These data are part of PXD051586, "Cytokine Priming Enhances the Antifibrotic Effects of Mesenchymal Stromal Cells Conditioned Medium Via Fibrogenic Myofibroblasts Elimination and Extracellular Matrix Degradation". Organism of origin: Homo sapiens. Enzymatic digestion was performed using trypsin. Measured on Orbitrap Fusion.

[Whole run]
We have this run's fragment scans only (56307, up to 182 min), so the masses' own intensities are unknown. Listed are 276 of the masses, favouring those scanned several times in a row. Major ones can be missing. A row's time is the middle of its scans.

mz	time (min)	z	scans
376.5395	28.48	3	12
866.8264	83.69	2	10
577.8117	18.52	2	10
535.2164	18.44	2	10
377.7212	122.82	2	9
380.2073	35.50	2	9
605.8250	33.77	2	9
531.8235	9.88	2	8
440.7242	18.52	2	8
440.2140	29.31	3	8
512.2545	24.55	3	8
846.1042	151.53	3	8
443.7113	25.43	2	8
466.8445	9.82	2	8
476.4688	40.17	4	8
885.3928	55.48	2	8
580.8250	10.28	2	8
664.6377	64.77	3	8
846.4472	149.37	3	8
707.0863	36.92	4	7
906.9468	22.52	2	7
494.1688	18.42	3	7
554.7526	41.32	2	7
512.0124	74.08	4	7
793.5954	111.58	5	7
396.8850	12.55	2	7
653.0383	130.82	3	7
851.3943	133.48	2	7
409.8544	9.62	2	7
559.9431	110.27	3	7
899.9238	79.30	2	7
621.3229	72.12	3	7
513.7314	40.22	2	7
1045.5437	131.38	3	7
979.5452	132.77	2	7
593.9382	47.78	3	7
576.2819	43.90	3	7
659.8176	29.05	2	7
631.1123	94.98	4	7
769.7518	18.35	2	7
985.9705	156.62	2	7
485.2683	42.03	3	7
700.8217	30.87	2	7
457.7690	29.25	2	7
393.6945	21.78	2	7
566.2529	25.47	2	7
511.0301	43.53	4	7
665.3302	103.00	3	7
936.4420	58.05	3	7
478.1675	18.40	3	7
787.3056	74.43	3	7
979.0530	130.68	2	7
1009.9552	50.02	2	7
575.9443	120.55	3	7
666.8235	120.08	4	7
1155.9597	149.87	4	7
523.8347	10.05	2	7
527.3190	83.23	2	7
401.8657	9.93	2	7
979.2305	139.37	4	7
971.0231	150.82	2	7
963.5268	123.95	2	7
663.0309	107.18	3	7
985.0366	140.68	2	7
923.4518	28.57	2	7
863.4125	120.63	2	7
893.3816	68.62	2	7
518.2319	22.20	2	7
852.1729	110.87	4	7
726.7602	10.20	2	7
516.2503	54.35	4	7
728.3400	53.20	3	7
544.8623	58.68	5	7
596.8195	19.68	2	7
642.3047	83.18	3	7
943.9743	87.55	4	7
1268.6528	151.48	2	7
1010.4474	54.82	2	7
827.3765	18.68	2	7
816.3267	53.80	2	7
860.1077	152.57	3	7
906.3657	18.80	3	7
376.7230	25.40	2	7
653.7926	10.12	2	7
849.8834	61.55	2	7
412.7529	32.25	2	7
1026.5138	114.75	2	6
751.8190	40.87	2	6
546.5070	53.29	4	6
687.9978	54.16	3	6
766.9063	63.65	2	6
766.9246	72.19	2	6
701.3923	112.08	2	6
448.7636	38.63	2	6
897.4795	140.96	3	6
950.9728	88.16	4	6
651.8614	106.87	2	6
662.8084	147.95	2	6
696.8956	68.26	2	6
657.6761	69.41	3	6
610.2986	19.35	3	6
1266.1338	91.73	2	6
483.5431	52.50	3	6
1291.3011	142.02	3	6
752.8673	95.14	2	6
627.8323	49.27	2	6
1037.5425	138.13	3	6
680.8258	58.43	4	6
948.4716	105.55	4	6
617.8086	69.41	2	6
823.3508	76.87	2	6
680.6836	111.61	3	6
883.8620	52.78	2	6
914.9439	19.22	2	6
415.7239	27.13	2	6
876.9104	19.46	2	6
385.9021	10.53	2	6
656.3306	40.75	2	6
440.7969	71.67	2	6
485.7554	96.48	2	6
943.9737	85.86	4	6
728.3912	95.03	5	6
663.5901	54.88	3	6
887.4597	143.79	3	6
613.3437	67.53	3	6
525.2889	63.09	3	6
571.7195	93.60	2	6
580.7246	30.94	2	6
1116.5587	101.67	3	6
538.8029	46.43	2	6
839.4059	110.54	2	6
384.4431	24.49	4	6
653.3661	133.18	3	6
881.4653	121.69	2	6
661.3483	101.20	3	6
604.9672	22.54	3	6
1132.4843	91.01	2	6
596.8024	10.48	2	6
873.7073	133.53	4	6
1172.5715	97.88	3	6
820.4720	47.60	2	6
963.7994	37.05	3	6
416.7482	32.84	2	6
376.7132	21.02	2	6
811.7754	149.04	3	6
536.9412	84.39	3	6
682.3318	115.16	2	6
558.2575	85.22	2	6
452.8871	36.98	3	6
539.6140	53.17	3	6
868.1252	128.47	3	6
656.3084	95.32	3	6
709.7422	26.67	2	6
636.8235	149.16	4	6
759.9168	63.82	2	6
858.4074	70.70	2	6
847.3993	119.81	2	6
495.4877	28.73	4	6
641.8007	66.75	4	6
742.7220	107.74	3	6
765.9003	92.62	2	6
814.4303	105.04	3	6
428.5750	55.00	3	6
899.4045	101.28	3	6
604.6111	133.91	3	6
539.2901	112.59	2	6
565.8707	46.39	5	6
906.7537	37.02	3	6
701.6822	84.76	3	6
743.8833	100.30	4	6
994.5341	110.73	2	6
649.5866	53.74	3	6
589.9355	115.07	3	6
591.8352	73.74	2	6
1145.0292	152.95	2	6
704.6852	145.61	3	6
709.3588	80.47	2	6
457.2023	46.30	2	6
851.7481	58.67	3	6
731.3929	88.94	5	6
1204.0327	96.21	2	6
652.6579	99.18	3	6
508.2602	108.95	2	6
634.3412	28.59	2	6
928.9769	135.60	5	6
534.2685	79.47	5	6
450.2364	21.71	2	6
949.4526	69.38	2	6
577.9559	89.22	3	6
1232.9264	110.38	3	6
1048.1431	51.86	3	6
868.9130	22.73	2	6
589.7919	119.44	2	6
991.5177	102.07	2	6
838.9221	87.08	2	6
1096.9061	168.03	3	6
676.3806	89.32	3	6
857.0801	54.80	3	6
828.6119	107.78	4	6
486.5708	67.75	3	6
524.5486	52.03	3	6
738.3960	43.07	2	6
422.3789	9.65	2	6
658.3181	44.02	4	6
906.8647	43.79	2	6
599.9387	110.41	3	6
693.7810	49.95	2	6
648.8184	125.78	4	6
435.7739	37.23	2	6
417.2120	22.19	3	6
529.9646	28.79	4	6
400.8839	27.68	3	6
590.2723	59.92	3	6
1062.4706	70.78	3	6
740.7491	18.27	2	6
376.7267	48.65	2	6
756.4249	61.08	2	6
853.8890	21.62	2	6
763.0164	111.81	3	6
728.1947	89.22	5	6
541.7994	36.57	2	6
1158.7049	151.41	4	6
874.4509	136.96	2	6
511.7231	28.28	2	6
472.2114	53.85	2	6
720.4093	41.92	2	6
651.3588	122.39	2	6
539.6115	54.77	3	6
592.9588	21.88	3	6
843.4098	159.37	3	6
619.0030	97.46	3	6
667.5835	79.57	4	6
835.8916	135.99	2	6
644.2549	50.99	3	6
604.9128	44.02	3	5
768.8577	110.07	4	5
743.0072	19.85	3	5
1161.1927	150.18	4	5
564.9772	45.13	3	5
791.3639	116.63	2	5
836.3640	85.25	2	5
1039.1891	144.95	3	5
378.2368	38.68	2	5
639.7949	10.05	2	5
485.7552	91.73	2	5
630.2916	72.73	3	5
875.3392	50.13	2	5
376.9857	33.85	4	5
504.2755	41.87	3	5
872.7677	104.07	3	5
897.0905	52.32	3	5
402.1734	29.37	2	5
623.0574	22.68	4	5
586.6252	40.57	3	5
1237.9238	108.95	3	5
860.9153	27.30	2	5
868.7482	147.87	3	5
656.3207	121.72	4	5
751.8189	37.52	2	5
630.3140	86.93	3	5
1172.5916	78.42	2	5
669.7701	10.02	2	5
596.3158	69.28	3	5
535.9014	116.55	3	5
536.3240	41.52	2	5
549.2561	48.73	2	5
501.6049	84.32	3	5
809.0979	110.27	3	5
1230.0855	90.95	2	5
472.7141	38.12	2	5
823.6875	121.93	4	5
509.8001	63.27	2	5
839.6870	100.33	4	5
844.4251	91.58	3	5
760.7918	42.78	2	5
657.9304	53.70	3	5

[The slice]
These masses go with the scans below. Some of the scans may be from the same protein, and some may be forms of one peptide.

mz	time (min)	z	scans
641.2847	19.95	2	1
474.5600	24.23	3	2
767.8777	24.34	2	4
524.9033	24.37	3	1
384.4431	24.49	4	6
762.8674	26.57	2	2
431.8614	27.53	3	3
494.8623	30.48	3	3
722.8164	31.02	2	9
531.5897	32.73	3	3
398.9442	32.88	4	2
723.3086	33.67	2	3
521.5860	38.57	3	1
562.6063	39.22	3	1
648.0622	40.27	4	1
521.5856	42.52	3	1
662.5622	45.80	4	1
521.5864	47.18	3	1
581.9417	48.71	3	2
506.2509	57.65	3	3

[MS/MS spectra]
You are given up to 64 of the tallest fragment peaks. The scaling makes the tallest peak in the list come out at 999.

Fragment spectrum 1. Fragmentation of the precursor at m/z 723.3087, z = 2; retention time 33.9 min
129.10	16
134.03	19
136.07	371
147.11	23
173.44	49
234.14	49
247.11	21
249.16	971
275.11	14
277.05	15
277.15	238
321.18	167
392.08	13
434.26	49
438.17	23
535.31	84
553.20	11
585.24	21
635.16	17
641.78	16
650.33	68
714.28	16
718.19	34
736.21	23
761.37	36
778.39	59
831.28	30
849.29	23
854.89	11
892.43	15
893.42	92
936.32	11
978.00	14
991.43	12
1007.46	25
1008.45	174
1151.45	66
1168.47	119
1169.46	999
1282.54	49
Peak annotations: y1 +K 147.11, y2 +S 234.14, y3 +S 321.18, y4 +I 434.26, y5 +T 535.31, y6 +D 650.33, y7 +Q 778.39, y8 +N(+0.98) 893.42, y9 +D 1008.45, y10 +C(+58.01) 1169.46, y10^2 585.24, y11 +I 1282.54, b2 +YI 277.15, b3 +C(+58.01) 438.17, b4 +D 553.20, y1-18 129.10, y7-17 761.37, y10-18 1151.45, a2 249.16, internal IC(+58.01)-28 247.11, internal IC(+58.01) 275.11, internal C(+58.01)D 277.05, internal C(+58.01)DN(+0.98) 392.08, imm. Y 136.07
Shortlist:
1. YIC(+58.01)DN(+0.98)QDTISSK 0.98
From: Albumin (ALB, P02769, Bos taurus), a common contaminant

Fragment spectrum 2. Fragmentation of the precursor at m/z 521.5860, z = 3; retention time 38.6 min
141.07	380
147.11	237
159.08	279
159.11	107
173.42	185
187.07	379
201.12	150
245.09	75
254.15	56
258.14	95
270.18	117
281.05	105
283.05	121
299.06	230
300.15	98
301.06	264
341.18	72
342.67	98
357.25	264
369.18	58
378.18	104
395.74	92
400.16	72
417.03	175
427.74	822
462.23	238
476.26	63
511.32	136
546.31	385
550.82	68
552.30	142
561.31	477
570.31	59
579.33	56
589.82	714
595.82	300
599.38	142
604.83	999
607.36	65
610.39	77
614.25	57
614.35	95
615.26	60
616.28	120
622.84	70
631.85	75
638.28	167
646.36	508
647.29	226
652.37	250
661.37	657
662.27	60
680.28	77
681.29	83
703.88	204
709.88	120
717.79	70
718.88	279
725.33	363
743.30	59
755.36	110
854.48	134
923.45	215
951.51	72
Peak annotations: y1 +K 147.11, y5 599.38, y10^2 647.29, y11^2 +K(+27.99) 725.33, b2 +LK(+27.99) 270.18, y2-18 258.14, y10-18^2 638.28
Shortlist:
1. LK(+27.99)EC(+58.01)C(+58.01)DKPLLEK 0.40
From: Albumin (ALB, P02769, Bos taurus), a common contaminant, if the peptide is right

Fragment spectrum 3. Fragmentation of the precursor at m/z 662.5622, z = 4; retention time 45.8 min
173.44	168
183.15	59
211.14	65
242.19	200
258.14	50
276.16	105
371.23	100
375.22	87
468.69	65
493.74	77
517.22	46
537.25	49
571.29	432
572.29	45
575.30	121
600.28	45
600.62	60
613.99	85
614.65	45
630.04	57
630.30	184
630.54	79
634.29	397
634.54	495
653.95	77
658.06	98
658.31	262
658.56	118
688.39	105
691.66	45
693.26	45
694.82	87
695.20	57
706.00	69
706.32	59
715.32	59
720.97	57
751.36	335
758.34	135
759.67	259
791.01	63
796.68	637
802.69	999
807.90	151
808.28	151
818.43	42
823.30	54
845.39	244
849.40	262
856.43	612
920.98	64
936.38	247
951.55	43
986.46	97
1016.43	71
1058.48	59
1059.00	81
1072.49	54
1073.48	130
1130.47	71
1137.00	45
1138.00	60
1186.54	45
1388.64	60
Peak annotations: y2 +EK 276.16, y3 +V 375.22, y5 +AE 575.30, y6 +I 688.39, y7 +C(+58.01) 849.40, y8 +H 986.46, y8^2 493.74, y9 +S 1073.48, y9^2 537.25, y12^2 +LEK(+58.01) 751.36, y13^2 +L 807.90, y14^2 +P 856.43, y14^3 571.29, y15^3 +K 613.99, y17^3 +C(+58.01)D 706.00, y18^3 +C(+58.01) 759.67, y19^3 +E 802.69, y20^3 +K 845.39, y20^4 634.29, b2 +LK 242.19, b3 +E 371.23, b5 +C(+58.01)C(+58.01) 693.26, b6 +D 808.28, b7 +K 936.38, b7^2 468.69, b8^2 +P 517.22, b10^2 +LL 630.30, b11 +E 1388.64, b11^2 694.82, b14^3 +K(+58.01)SH 600.28, b15^3 +C(+58.01) 653.95, b17^2 +IA 1072.49, b17^3 715.32, b18^2 +E 1137.00, b18^3 758.34, b19^2 +V 1186.54, y2-18 258.14, parent-18^4 658.06, parent-17^4 658.31, internal PL-28 183.15, internal PL 211.14, b14^3 iso1 600.62, y20^4 iso1 634.54, parent-17^4 iso1 658.56
Shortlist:
1. LKEC(+58.01)C(+58.01)DKPLLEK(+58.01)SHC(+58.01)IAEVEK 0.75
From: Albumin (ALB, P02769, Bos taurus), a common contaminant, if the peptide is right

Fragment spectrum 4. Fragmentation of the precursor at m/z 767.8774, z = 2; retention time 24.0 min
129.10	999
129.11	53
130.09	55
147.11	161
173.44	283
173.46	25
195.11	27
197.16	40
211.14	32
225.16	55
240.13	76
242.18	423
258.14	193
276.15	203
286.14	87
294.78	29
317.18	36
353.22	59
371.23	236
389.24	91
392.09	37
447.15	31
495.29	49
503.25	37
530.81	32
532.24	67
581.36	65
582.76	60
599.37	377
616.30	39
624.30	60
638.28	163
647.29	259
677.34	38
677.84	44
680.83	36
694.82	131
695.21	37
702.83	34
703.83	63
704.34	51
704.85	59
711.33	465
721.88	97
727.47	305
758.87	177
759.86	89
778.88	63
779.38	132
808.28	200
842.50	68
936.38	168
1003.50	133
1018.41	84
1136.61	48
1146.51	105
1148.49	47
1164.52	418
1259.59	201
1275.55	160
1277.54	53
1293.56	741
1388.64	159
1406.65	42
Peak annotations: y1 +K 147.11, y2 +E 276.15, y3 +L 389.24, y5 +PL 599.37, y6 +K 727.47, y7 +D 842.50, y8 +C(+58.01) 1003.50, y9 +C(+58.01) 1164.52, y9^2 582.76, y10 +E 1293.56, y10^2 647.29, y11^2 +K 711.33, b2 +LK 242.18, b3 +E 371.23, b4 +C(+58.01) 532.24, b6 +C(+58.01)D 808.28, b7 +K 936.38, b9 +PL 1146.51, b10 +L 1259.59, b11 +E 1388.64, b11^2 694.82, y1-18 129.10, y1-17 130.09, y2-18 258.14, y5-18 581.36, y10-18 1275.55, y10-18^2 638.28, b2-17 225.16, b3-18 353.22, parent-18^2 758.87, internal PL 211.14
Shortlist:
1. LKEC(+58.01)C(+58.01)DKPLLEK 0.99
From: Albumin (ALB, P02769, Bos taurus), a common contaminant

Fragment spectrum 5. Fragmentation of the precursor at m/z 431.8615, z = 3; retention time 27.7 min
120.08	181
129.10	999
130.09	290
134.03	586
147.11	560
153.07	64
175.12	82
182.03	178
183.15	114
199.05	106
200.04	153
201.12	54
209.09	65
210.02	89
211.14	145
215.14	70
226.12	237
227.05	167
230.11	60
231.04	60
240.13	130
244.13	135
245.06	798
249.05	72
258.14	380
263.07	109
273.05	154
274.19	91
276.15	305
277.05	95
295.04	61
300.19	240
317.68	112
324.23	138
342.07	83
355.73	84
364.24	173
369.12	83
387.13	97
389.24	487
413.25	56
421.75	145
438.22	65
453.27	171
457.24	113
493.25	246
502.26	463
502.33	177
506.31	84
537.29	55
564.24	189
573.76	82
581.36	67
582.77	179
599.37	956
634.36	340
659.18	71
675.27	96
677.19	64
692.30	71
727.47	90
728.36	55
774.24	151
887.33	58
Compared with scan 4, the neutral mass is about 241.18 Da lighter. The peaks in common include scan 4's y1, y2, y3, y5, y6 and y9^2.
Peak annotations: y1 +K 147.11, y2 +E 276.15, y3 +L 389.24, y4 +L 502.33, y5 +P 599.37, y5^2 300.19, y6 +K 727.47, y6^2 364.24, y7^2 +D 421.75, y8^2 +C(+58.01) 502.26, y9^2 +C(+58.01) 582.77, y1-18 129.10, y1-17 130.09, y2-18 258.14, y5-18 581.36, y6-17^2 355.73, y8-18^2 493.25, y9-18^2 573.76, b2-18 273.05, b5-18 677.19, b6-18 774.24, b7-18 887.33, a2 263.07, internal PL-28 183.15, internal PL 211.14, internal DK 244.13, internal C(+58.01)D-28 249.05, internal C(+58.01)D 277.05, internal PLL 324.23, internal PLLE 453.27
Shortlist:
1. EC(+58.01)C(+58.01)DKPLLEK 0.99
From: Albumin (ALB, P02769, Bos taurus), a common contaminant

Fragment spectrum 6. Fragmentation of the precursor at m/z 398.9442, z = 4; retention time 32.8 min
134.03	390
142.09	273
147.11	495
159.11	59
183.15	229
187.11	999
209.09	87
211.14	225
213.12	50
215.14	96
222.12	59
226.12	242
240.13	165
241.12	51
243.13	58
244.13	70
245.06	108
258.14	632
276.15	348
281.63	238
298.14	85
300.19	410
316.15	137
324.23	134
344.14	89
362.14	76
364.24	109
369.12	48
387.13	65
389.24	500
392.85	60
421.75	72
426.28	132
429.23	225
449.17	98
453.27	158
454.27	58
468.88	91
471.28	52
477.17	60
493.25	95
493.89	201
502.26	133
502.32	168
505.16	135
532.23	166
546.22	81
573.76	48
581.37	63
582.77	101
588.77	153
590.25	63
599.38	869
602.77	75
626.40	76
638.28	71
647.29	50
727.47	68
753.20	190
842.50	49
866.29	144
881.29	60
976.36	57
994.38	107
Relative to scan 4, this peptide measures about 58.01 Da heavier. The peaks in common include scan 4's y1, y2, y3, y5, y6, y7, y9^2 and y10^2. Shifted by that mass: that scan's b2 to 300.19, b3 to 429.23, b4 to 590.25, b6 to 866.29, b7 to 994.38.
Peak annotations: y1 +K 147.11, y2 +E 276.15, y3 +L 389.24, y4 +L 502.32, y5 +P 599.38, y6 +K 727.47, y6^2 364.24, y7 +D 842.50, y7^2 421.75, y8^2 +C(+58.01) 502.26, y9^2 +C(+58.01) 582.77, y10^2 +E 647.29, y11^3 +K(+58.01) 493.89, b2 +LK(+58.01) 300.19, b3 +E 429.23, b4 +C(+58.01) 590.25, b6 +C(+58.01)D 866.29, b7 +K 994.38, b8^2 +P 546.22, b9^2 +L 602.77, y2-18 258.14, y5-18 581.37, y8-18^2 493.25, y9-18^2 573.76, y10-18^2 638.28, b2-17^2 142.09, internal PL-28 183.15, internal PL 211.14, internal LE-28 215.14, internal LE 243.13, internal DK 244.13, internal K(+58.01)E-18 298.14, internal K(+58.01)E 316.15, internal PLL 324.23, internal PLLE 453.27, internal DKPL 454.27, internal K(+58.01)EC(+58.01) 477.17
Shortlist:
1. LK(+58.01)EC(+58.01)C(+58.01)DKPLLEK 0.70
From: Albumin (ALB, P02769, Bos taurus), a common contaminant, if the peptide is right

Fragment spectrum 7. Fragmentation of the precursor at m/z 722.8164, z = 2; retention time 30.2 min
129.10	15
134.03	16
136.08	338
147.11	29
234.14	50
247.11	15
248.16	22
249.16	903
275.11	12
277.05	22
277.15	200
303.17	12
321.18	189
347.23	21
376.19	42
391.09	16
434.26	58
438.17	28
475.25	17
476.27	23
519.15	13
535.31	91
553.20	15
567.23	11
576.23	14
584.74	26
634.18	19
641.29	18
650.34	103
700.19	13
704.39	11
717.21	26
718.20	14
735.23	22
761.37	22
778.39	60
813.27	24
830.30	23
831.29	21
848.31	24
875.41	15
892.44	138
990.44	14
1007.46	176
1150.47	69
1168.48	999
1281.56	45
Relative to scan 1, the neutral mass is about 0.98 Da lighter. Recurring here: that scan's b4, y1, y2, y3, y4, y5, y6 and y7. Shifted by that mass, divided by the ion's charge: that scan's y8 to 892.44, y9 to 1007.46, y10 to 1168.48, y10^2 to 584.74, y11 to 1281.56.
Peak annotations: y1 +K 147.11, y2 +S 234.14, y3 +S 321.18, y4 +I 434.26, y5 +T 535.31, y6 +D 650.34, y7 +Q 778.39, y8 +N 892.44, y9 +D 1007.46, y10 +C(+58.01) 1168.48, y10^2 584.74, y11 +I 1281.56, y11^2 641.29, b2 +YI 277.15, b3 +C(+58.01) 438.17, b4 +D 553.20, y1-18 129.10, y3-18 303.17, y7-17 761.37, y8-17 875.41, y9-17 990.44, y10-18 1150.47, y10-17^2 576.23, a2 249.16, internal IC(+58.01)-28 247.11, internal IC(+58.01) 275.11, internal C(+58.01)D 277.05, internal C(+58.01)DN 391.09, internal C(+58.01)DNQ 519.15, imm. Y 136.08
Shortlist:
1. YIC(+58.01)DNQDTISSK 0.99
From: Albumin (ALB, P02769, Bos taurus), a common contaminant

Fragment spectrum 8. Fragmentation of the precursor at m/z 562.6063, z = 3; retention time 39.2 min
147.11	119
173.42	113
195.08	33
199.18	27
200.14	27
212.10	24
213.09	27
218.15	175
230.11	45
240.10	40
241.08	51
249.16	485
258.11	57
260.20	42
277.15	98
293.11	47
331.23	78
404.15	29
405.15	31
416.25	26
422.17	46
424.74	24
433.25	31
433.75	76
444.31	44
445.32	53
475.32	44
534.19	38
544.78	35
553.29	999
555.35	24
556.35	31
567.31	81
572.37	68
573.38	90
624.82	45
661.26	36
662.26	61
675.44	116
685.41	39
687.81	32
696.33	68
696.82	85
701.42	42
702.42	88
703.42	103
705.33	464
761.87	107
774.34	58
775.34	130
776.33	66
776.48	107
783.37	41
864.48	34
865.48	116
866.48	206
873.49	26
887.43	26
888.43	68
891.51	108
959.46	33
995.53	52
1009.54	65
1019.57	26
Compared with scan 7, this peptide measures about 241.18 Da heavier. The peaks in common include that scan's b2 and y1. Moved by the same mass: scan 7's y2 to 475.32 (y4 here), y4 to 675.44 (y6 here), y5 to 776.48 (y7 here), y6 to 891.51 (y8 here), y7 to 1019.57 (y9 here).
Peak annotations: y1 +K 147.11, y2 +L 260.20, y4 +SK 475.32, y6 +IS 675.44, y7 +T 776.48, y8 +D 891.51, y9 +Q 1019.57, y10^2 +N 567.31, y11^2 +D 624.82, y12^2 +C(+58.01) 705.33, y13^2 +I 761.87, b2 +YI 277.15, y8-18 873.49, y12-18^2 696.33, y12-17^2 696.82, a2 249.16, internal ISSK 416.25
Shortlist:
1. YIC(+58.01)DNQDTISSKLK 0.99
From: Albumin (ALB, P02769, Bos taurus), a common contaminant
Likely also present: QEYEQLIAK, charge 2, m/z 561.30; its peaks: y2 218.15, b2 258.11, y3 331.23, y4 444.31, y5 572.37, y6 701.42, y7 864.48

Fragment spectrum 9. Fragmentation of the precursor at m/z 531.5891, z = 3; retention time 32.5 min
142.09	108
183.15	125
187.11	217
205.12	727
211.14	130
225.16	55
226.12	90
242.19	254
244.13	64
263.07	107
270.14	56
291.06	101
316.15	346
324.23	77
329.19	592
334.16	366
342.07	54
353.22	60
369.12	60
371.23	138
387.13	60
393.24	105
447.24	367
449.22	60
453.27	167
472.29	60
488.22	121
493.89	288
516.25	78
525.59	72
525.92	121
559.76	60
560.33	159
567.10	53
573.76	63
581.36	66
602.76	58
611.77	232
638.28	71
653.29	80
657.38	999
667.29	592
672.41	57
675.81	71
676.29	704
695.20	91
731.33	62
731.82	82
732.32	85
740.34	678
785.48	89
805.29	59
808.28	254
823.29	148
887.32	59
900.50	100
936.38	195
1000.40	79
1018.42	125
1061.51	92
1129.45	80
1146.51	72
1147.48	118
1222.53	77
Peak annotations: nothing assigned
Shortlist: unassigned

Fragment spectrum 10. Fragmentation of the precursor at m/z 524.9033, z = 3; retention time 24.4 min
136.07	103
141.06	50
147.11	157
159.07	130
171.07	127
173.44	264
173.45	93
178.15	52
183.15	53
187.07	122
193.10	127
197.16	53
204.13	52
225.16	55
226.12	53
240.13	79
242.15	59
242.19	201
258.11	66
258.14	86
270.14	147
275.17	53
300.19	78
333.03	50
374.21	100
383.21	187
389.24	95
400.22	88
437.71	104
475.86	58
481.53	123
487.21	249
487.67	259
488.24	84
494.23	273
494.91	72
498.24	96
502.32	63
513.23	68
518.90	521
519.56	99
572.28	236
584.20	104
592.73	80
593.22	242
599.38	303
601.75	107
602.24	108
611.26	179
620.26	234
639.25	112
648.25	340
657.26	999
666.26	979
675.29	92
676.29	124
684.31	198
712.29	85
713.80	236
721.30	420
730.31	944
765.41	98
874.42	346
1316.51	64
Peak annotations: nothing assigned
Shortlist: no reliable match

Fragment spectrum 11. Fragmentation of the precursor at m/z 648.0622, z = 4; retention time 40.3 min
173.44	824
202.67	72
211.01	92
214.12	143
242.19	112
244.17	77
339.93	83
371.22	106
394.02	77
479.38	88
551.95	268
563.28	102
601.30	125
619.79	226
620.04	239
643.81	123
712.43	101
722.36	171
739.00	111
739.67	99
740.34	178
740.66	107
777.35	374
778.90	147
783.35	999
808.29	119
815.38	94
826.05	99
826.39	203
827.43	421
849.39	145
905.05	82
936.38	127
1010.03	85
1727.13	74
Relative to scan 4, the neutral mass is about 1054.48 Da heavier. Recurring here: that scan's b2, b3, b6 and b7.
Peak annotations: y7 849.39, y10^2 +KSH 601.30, y12^2 +LE 722.36, y13^2 +L 778.90, y14^2 +P 827.43, y14^3 551.95, y18^3 740.34, y19^3 +E 783.35, y20^3 +K 826.05, y20^4 619.79, b2 +LK 242.19, b3 +E 371.22, b6 +C(+58.01)C(+58.01)D 808.29, b7 +K 936.38, b18^3 739.00, parent-17^4 643.81, y20^4 iso1 620.04, y20^3 iso1 826.39
Shortlist:
1. LKEC(+58.01)C(+58.01)DKPLLEKSHC(+58.01)IAEVEK 0.99
From: Albumin (ALB, P02769, Bos taurus), a common contaminant

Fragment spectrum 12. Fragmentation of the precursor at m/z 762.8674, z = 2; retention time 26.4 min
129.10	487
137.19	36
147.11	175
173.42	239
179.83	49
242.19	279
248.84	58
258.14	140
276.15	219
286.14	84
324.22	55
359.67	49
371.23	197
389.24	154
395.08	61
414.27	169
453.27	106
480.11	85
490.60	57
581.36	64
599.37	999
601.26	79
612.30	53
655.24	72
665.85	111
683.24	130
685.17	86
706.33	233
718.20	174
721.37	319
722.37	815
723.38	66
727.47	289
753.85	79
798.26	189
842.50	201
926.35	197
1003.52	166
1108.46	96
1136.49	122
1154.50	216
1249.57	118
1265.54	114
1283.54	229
Relative to scan 4, the neutral mass is about 10.02 Da lighter. Recurring here: that scan's b3, y1, y2, y3, y5, y6, y7 and y8. Moved by the same mass: that scan's b6 to 798.26, b7 to 926.35, b9 to 1136.49, b10 to 1249.57, y9 to 1154.50.
Peak annotations: y1 +K 147.11, y2 +E 276.15, y3 +L 389.24, y5 +PL 599.37, y6 +K 727.47, y7 +D 842.50, y8 +C(+58.01) 1003.52, y9 +C(+47.98) 1154.50, y10 +E 1283.54, y11^2 +K 706.33, b2 +LK 242.19, b3 +E 371.23, b5 +C(+47.98)C(+58.01) 683.24, b6 +D 798.26, b7 +K 926.35, b9 +PL 1136.49, b10 +L 1249.57, y1-18 129.10, y2-18 258.14, y5-18 581.36, y10-18 1265.54, a5 655.24, parent-18^2 753.85, internal PLLE 453.27
Shortlist:
1. LKEC(+47.98)C(+58.01)DKPLLEK 0.90
From: Albumin (ALB, P02769, Bos taurus), a common contaminant

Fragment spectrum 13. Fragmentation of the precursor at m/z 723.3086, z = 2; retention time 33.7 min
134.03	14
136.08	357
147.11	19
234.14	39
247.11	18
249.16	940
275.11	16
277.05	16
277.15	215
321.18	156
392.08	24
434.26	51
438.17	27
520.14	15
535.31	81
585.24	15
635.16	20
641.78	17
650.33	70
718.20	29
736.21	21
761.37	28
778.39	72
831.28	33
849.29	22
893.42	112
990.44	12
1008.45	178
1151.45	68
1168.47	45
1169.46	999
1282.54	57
The same precursor as scan 1 and at about the same time. The peaks in common include that scan's y5, y6, y7, y8, y9, y10, y10^2 and y11.
Peak annotations: y1 +K 147.11, y2 +S 234.14, y3 +S 321.18, y4 +I 434.26, y5 +T 535.31, y6 +D 650.33, y7 +Q 778.39, y8 +N(+0.98) 893.42, y9 +D 1008.45, y10 +C(+58.01) 1169.46, y10^2 585.24, y11 +I 1282.54, y11^2 641.78, b2 +YI 277.15, b3 +C(+58.01) 438.17, y7-17 761.37, y9-18 990.44, y10-18 1151.45, a2 249.16, internal IC(+58.01)-28 247.11, internal IC(+58.01) 275.11, internal C(+58.01)D 277.05, internal C(+58.01)DN(+0.98) 392.08, internal C(+58.01)DN(+0.98)Q 520.14, imm. Y 136.08
Shortlist:
1. YIC(+58.01)DN(+0.98)QDTISSK 0.99
From: Albumin (ALB, P02769, Bos taurus), a common contaminant

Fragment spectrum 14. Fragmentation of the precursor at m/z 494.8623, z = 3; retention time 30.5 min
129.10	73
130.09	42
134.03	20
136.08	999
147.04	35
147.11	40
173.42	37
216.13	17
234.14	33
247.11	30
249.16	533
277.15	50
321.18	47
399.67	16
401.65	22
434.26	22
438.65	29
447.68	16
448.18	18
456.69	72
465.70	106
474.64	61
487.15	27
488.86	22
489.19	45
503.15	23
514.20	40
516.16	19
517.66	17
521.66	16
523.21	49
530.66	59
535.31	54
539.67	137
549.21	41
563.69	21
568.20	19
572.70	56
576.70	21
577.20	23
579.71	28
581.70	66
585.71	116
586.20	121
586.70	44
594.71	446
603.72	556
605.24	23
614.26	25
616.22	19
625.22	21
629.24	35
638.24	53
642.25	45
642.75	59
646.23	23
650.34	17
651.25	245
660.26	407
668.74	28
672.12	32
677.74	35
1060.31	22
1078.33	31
Relative to scan 7, the neutral mass is about 37.95 Da heavier. Shared peaks include that scan's b2, y1, y2, y3, y4, y5 and y6. Shifted by that mass, divided by the ion's charge: scan 7's y10^2 to 603.72, y11^2 to 660.26.
Peak annotations: y1 +K 147.11, y2 +S 234.14, y3 +S 321.18, y4 +I 434.26, y5 +T 535.31, y6 +D 650.34, y9^2 +D(+37.95)NQ 523.21, y10^2 +C(+58.01) 603.72, y11^2 +I 660.26, b2 +YI 277.15, y1-18 129.10, y1-17 130.09, y2-18 216.13, y9-18^2 514.20, y10-18^2 594.71, y11-18^2 651.25, a2 249.16, parent-18^3 488.86, parent-17^3 489.19, imm. Y 136.08
Shortlist:
1. YIC(+58.01)DNQDTISSK with a calcium ion in place of two protons (+37.947 Da); the site is not settled 0.90
From: Albumin (ALB, P02769, Bos taurus), a common contaminant

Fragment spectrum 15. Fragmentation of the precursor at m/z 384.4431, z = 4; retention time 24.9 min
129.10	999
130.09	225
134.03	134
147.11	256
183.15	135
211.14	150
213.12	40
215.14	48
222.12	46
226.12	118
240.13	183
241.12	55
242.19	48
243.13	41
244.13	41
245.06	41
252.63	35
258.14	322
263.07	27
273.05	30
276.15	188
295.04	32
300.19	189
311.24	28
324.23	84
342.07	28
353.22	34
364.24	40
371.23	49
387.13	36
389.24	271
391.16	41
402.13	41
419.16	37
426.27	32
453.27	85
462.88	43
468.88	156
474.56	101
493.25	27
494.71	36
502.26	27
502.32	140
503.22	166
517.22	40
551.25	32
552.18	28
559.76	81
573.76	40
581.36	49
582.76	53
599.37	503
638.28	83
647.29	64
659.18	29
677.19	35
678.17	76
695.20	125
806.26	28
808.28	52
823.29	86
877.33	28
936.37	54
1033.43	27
Same neutral mass as scan 4, at another charge. Shared peaks include that scan's b6, b7, y1, y2, y3, y5, y9^2 and y10^2.
Peak annotations: y1 +K 147.11, y2 +E 276.15, y3 +L 389.24, y4 +L 502.32, y5 +P 599.37, y5^2 300.19, y6^2 +K 364.24, y8^2 +C(+58.01)D 502.26, y9^2 +C(+58.01) 582.76, y10^2 +E 647.29, y11^3 +K 474.56, b2 +LK 242.19, b3 +E 371.23, b6 +C(+58.01)C(+58.01)D 808.28, b7 +K 936.37, b8 +P 1033.43, b8^2 517.22, b9^2 +L 573.76, y1-18 129.10, y1-17 130.09, y2-18 258.14, y5-18 581.36, y8-18^2 493.25, y10-18^2 638.28, b3-18 353.22, internal PL-28 183.15, internal PL 211.14, internal LE-28 215.14, internal LE 243.13, internal DK 244.13, internal PLL 324.23, internal KEC(+58.01) 419.16, internal PLLE 453.27
Shortlist:
1. LKEC(+58.01)C(+58.01)DKPLLEK 0.99
From: Albumin (ALB, P02769, Bos taurus), a common contaminant

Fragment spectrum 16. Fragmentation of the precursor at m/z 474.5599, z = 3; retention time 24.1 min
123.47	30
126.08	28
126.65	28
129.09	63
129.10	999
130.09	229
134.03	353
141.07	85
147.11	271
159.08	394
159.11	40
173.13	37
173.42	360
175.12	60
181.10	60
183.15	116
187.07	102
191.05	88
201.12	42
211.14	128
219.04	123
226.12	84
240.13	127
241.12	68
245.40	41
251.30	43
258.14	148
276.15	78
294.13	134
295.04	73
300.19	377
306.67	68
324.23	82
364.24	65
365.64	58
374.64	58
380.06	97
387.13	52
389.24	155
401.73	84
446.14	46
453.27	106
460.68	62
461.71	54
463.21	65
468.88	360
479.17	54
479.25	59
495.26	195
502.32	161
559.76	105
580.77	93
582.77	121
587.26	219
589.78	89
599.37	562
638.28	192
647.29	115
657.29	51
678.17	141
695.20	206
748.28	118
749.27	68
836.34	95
Relative to scan 4, the neutral mass is about 113.08 Da lighter. Recurring here: scan 4's y1, y2, y3, y5, y9^2 and y10^2. Moved by the same mass, divided by the ion's charge: scan 4's b3 to 258.14 (b2 here), b6 to 695.20 (b5 here), b11^2 to 638.28 (b10^2 here).
Peak annotations: y1 +K 147.11, y2 +E 276.15, y3 +L 389.24, y4 +L 502.32, y5 +P 599.37, y5^2 300.19, y6^2 +K 364.24, y9^2 +C(+58.01)C(+58.01)D 582.77, y10^2 +E 647.29, b2 +KE 258.14, b5 +C(+58.01)C(+58.01)D 695.20, b7^2 +KP 460.68, b10^2 +LLE 638.28, y1-18 129.10, y1-17 130.09, b2-18 240.13, b2-17 241.12, b5-17 678.17, parent-17^3 468.88, internal PLL 324.23, internal PLLE 453.27
Shortlist:
1. KEC(+58.01)C(+58.01)DKPLLEK 0.99
From: Albumin (ALB, P02769, Bos taurus), a common contaminant

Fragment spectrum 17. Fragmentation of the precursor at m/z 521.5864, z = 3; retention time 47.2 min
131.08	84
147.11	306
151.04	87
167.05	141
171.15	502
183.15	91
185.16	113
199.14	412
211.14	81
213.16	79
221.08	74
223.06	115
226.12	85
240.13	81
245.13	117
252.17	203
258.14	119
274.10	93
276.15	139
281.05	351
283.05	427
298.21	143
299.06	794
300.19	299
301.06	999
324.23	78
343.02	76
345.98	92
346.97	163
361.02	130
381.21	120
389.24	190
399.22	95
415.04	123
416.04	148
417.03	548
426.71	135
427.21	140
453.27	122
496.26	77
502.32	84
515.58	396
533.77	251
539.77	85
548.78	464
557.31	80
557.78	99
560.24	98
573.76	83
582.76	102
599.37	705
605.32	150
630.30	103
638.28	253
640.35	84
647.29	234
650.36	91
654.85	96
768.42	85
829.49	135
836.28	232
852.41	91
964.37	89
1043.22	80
Against scan 15, this peptide measures about 27.99 Da heavier. The peaks in common include scan 15's y1, y2, y3, y4, y5, y5^2, y9^2 and y10^2. Shifted by that mass: that scan's b3 to 399.22, b6 to 836.28, b7 to 964.37.
Peak annotations: y1 +K 147.11, y2 +E 276.15, y3 +L 389.24, y4 +L 502.32, y5 +P 599.37, y5^2 300.19, y9^2 582.76, y10^2 +E 647.29, b3 +(+27.99)-LKE 399.22, b4 +C(+58.01) 560.24, b6 +C(+58.01)D 836.28, b7 +K 964.37, y2-18 258.14, y9-18^2 573.76, y10-18^2 638.28, b2-18 252.17, b3-18 381.21, parent-18^3 515.58, internal PLL 324.23, internal PLLE 453.27
Shortlist:
1. (+27.99)-LKEC(+58.01)C(+58.01)DKPLLEK 0.85
From: Albumin (ALB, P02769, Bos taurus), a common contaminant

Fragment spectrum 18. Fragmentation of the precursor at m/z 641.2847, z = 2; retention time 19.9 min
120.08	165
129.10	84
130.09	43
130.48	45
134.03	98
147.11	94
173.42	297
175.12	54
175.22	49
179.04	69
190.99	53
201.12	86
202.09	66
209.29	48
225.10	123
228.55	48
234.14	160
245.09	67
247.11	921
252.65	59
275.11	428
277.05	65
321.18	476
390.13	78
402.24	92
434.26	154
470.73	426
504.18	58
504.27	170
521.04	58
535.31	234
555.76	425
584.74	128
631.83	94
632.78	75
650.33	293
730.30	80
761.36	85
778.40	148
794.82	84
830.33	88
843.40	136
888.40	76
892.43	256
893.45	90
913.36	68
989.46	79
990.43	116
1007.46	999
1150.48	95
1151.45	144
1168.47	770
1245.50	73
Relative to scan 7, the neutral mass is about 163.06 Da lighter. The peaks in common include that scan's y4, y5, y6, y7, y8, y9, y10 and y10^2. Shifted by that mass: that scan's b3 to 275.11 (b2 here), b4 to 390.13 (b3 here).
Peak annotations: y1 +K 147.11, y2 +S 234.14, y3 +S 321.18, y4 +I 434.26, y5 +T 535.31, y6 +D 650.33, y7 +Q 778.40, y8 +N 892.43, y9 +D 1007.46, y10 +C(+58.01) 1168.47, y10^2 584.74, b2 +IC(+58.01) 275.11, b3 +D 390.13, b4 +N 504.18, y1-18 129.10, y1-17 130.09, y7-17 761.36, y9-18 989.46, y9-17 990.43, y10-17 1151.45, a2 247.11, internal IS 201.12, internal C(+58.01)D 277.05
Shortlist:
1. IC(+58.01)DNQDTISSK 0.99
From: Albumin (ALB, P02769, Bos taurus), a common contaminant

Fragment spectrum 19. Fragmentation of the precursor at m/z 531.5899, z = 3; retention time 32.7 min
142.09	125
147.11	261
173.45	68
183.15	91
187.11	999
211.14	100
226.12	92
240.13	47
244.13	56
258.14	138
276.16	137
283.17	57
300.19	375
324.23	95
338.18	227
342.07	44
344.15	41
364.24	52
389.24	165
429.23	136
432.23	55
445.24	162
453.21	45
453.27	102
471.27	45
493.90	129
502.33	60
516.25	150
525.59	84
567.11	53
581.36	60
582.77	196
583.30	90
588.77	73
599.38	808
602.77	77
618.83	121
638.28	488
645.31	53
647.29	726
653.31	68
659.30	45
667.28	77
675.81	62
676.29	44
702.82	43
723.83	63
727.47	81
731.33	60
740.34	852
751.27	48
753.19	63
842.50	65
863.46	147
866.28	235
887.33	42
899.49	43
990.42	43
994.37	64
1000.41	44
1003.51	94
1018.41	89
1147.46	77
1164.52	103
Compared with scan 15, this peptide measures about 58.00 Da heavier. The peaks in common include scan 15's y1, y2, y3, y4, y5, y6^2, y9^2 and y10^2. Moved by the same mass, divided by the ion's charge: scan 15's b2 to 300.19, b3 to 429.23, b6 to 866.28, b7 to 994.37, b9^2 to 602.77.
Peak annotations: y1 +K 147.11, y2 +E 276.16, y3 +L 389.24, y4 +L 502.33, y5 +P 599.38, y6 +K 727.47, y6^2 364.24, y7 +D 842.50, y8 +C(+58.01) 1003.51, y9 +C(+58.01) 1164.52, y9^2 582.77, y10^2 +E 647.29, y11^2 +K(+58.01) 740.34, y11^3 493.90, b2 +LK(+58.01) 300.19, b3 +E 429.23, b5 +C(+58.01)C(+58.01) 751.27, b6 +D 866.28, b7 +K 994.37, b9^2 +PL 602.77, b10^2 +L 659.30, b11^2 +E 723.83, y2-18 258.14, y5-18 581.36, y10-18^2 638.28, y11-18^2 731.33, b2-17 283.17, b2-17^2 142.09, parent-18^3 525.59, internal PL-28 183.15, internal PL 211.14, internal DK 244.13, internal PLL 324.23, internal PLLE 453.27, internal EC(+58.01)C(+58.01)D 567.11
Shortlist:
1. LK(+58.01)EC(+58.01)C(+58.01)DKPLLEK 0.75
From: Albumin (ALB, P02769, Bos taurus), a common contaminant, if the peptide is right

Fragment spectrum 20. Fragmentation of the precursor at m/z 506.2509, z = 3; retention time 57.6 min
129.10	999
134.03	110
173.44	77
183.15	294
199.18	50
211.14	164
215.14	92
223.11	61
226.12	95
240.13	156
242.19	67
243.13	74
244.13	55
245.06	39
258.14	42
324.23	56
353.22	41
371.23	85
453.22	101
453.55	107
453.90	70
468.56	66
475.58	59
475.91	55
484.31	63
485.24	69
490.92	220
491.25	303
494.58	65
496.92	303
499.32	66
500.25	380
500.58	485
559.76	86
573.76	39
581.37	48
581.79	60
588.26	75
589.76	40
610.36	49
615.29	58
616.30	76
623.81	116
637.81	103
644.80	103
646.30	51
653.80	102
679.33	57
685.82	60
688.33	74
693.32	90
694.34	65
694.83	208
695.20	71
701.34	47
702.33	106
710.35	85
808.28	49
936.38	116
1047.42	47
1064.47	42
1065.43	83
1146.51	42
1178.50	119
Peak annotations: nothing assigned
Shortlist: no reliable match

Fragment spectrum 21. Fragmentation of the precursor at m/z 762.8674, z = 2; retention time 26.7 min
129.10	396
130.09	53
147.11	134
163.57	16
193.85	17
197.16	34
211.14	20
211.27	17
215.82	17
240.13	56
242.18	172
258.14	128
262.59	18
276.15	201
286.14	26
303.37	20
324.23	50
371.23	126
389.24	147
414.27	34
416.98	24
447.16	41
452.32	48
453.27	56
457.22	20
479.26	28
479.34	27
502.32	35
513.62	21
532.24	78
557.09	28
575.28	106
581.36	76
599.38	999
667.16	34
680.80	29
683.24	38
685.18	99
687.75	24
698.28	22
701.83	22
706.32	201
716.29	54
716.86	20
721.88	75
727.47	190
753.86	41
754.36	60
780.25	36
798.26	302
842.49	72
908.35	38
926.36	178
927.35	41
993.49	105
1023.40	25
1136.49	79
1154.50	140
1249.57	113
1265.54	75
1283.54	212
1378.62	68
The same precursor as scan 12 and at about the same time. A modification may sit on another residue here, which would move the fragments between the two sites. The peaks in common include that scan's y2, y3, y5, y6, y7, y9, y10 and y11^2.
Peak annotations: y1 +K 147.11, y2 +E 276.15, y3 +L 389.24, y4 +L 502.32, y5 +P 599.38, y6 +K 727.47, y7 +D 842.49, y8 +C(+47.98) 993.49, y9 +C(+58.01) 1154.50, y10 +E 1283.54, y11^2 +K 706.32, b2 +LK 242.18, b3 +E 371.23, b4 +C(+58.01) 532.24, b5 +C(+47.98) 683.24, b6 +D 798.26, b7 +K 926.36, b8 +P 1023.40, b9 +L 1136.49, b10 +L 1249.57, b11 +E 1378.62, y1-18 129.10, y1-17 130.09, y2-18 258.14, y5-18 581.36, y10-18 1265.54, b6-18 780.25, b7-18 908.35, b11-18^2 680.80, parent-18^2 753.86, internal PL 211.14, internal PLL 324.23, internal KPLL 452.32, internal PLLE 453.27, internal EC(+58.01)C(+47.98)D 557.09, parent-18^2 iso1 754.36
Shortlist:
1. LKEC(+58.01)C(+47.98)DKPLLEK 0.90
From: Albumin (ALB, P02769, Bos taurus), a common contaminant

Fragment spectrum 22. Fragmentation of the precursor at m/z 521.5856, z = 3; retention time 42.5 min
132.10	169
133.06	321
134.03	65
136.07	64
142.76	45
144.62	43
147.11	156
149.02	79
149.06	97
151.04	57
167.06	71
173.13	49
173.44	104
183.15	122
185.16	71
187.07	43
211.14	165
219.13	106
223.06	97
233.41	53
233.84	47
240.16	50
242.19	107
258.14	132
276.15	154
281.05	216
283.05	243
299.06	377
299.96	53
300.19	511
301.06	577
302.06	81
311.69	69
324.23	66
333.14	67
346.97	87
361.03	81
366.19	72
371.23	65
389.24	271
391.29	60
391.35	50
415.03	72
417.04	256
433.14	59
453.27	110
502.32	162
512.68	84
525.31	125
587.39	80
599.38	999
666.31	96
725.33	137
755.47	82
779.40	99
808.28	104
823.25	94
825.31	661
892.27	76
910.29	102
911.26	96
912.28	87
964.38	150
The same precursor as scan 17, but 5 min earlier. A modification may sit on another residue here, which would move the fragments between the two sites. Shared peaks include that scan's b7, y1, y2, y3, y4, y5 and y5^2.
Peak annotations: y1 +K 147.11, y2 +E 276.15, y3 +L 389.24, y4 +L 502.32, y5 +P 599.38, y5^2 300.19, y6 +K(+27.99) 755.47, y11^2 725.33, b2 +LK 242.19, b3 +E 371.23, b6 +C(+58.01)C(+58.01)D 808.28, b7 +K(+27.99) 964.38, y2-18 258.14, internal PLL 324.23, internal PLLE 453.27
Shortlist:
1. LKEC(+58.01)C(+58.01)DK(+27.99)PLLEK 0.90
From: Albumin (ALB, P02769, Bos taurus), a common contaminant

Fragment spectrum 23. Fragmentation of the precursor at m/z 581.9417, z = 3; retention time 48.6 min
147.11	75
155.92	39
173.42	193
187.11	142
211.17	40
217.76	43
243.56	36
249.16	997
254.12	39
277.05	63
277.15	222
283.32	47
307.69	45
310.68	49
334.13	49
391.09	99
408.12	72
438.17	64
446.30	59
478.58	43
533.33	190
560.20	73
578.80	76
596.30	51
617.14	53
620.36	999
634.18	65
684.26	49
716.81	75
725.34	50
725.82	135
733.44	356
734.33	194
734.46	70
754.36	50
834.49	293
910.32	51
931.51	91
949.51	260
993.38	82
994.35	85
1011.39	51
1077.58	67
Relative to scan 8, this peptide measures about 58.01 Da heavier. Shared peaks include scan 8's b2 and y1. Moved by the same mass: that scan's y4 to 533.33, y6 to 733.44, y7 to 834.49, y8 to 949.51, y9 to 1077.58.
Peak annotations: y1 +K 147.11, y3 +K(+58.01)L 446.30, y4 +S 533.33, y5 +S 620.36, y5^2 310.68, y6 +I 733.44, y7 +T 834.49, y8 +D 949.51, y9 +Q 1077.58, y12^2 +C(+58.01)DN 734.33, b2 +YI 277.15, b3 +C(+58.01) 438.17, b7 910.32, y8-18 931.51, y12-17^2 725.82, b8-17 994.35, a2 249.16, internal C(+58.01)D 277.05, internal C(+58.01)DN 391.09
Shortlist:
1. YIC(+58.01)DNQDTISSK(+58.01)LK 0.65
2. YIC(+58.01)DNQDTISSKLK(+58.01) 0.10
The site of the modification is ambiguous.
From: Albumin (ALB, P02769, Bos taurus), a common contaminant, if the peptide is right

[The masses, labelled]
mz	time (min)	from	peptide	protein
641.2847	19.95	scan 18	IC(+58.01)DNQDTISSK	ALB of Bos taurus, a contaminant
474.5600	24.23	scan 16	KEC(+58.01)C(+58.01)DKPLLEK	ALB of Bos taurus, a contaminant
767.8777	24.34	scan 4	LKEC(+58.01)C(+58.01)DKPLLEK	ALB of Bos taurus, a contaminant
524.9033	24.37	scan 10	not assigned	-
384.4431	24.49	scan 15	LKEC(+58.01)C(+58.01)DKPLLEK	ALB of Bos taurus, a contaminant
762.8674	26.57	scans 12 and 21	LKEC(+47.98)C(+58.01)DKPLLEK	ALB of Bos taurus, a contaminant
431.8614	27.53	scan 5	EC(+58.01)C(+58.01)DKPLLEK	ALB of Bos taurus, a contaminant
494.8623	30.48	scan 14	YIC(+58.01)DNQDTISSK, carrying a calcium ion in place of two protons (+37.947 Da) at an undetermined site	ALB of Bos taurus, a contaminant
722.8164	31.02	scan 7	YIC(+58.01)DNQDTISSK	ALB of Bos taurus, a contaminant
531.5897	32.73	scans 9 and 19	LK(+58.01)EC(+58.01)C(+58.01)DKPLLEK (uncertain)	ALB of Bos taurus, a contaminant, if the peptide is right
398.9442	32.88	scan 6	LK(+58.01)EC(+58.01)C(+58.01)DKPLLEK (uncertain)	ALB of Bos taurus, a contaminant, if the peptide is right
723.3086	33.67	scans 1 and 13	YIC(+58.01)DN(+0.98)QDTISSK	ALB of Bos taurus, a contaminant
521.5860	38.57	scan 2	LK(+27.99)EC(+58.01)C(+58.01)DKPLLEK (only a guess)	ALB of Bos taurus, a contaminant, if the peptide is right
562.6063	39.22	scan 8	YIC(+58.01)DNQDTISSKLK	ALB of Bos taurus, a contaminant
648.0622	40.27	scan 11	LKEC(+58.01)C(+58.01)DKPLLEKSHC(+58.01)IAEVEK	ALB of Bos taurus, a contaminant
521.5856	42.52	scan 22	LKEC(+58.01)C(+58.01)DK(+27.99)PLLEK	ALB of Bos taurus, a contaminant
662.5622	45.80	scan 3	LKEC(+58.01)C(+58.01)DKPLLEK(+58.01)SHC(+58.01)IAEVEK (uncertain)	ALB of Bos taurus, a contaminant, if the peptide is right
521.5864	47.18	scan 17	(+27.99)-LKEC(+58.01)C(+58.01)DKPLLEK	ALB of Bos taurus, a contaminant
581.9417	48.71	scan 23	YIC(+58.01)DNQDTISSK(+58.01)LK (uncertain)	ALB of Bos taurus, a contaminant, if the peptide is right
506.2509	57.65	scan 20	not assigned	-

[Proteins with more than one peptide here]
- Scans 1, 4, 5, 7, 8, 11, 12, 13, 14, 15, 16, 17, 18, 21 and 22: 7 peptides of Albumin (ALB, P02769, Bos taurus), a common contaminant. These scans cover residues 286-318 of its 607 residues. Scans 2, 3, 6, 19 and 23 may belong here too.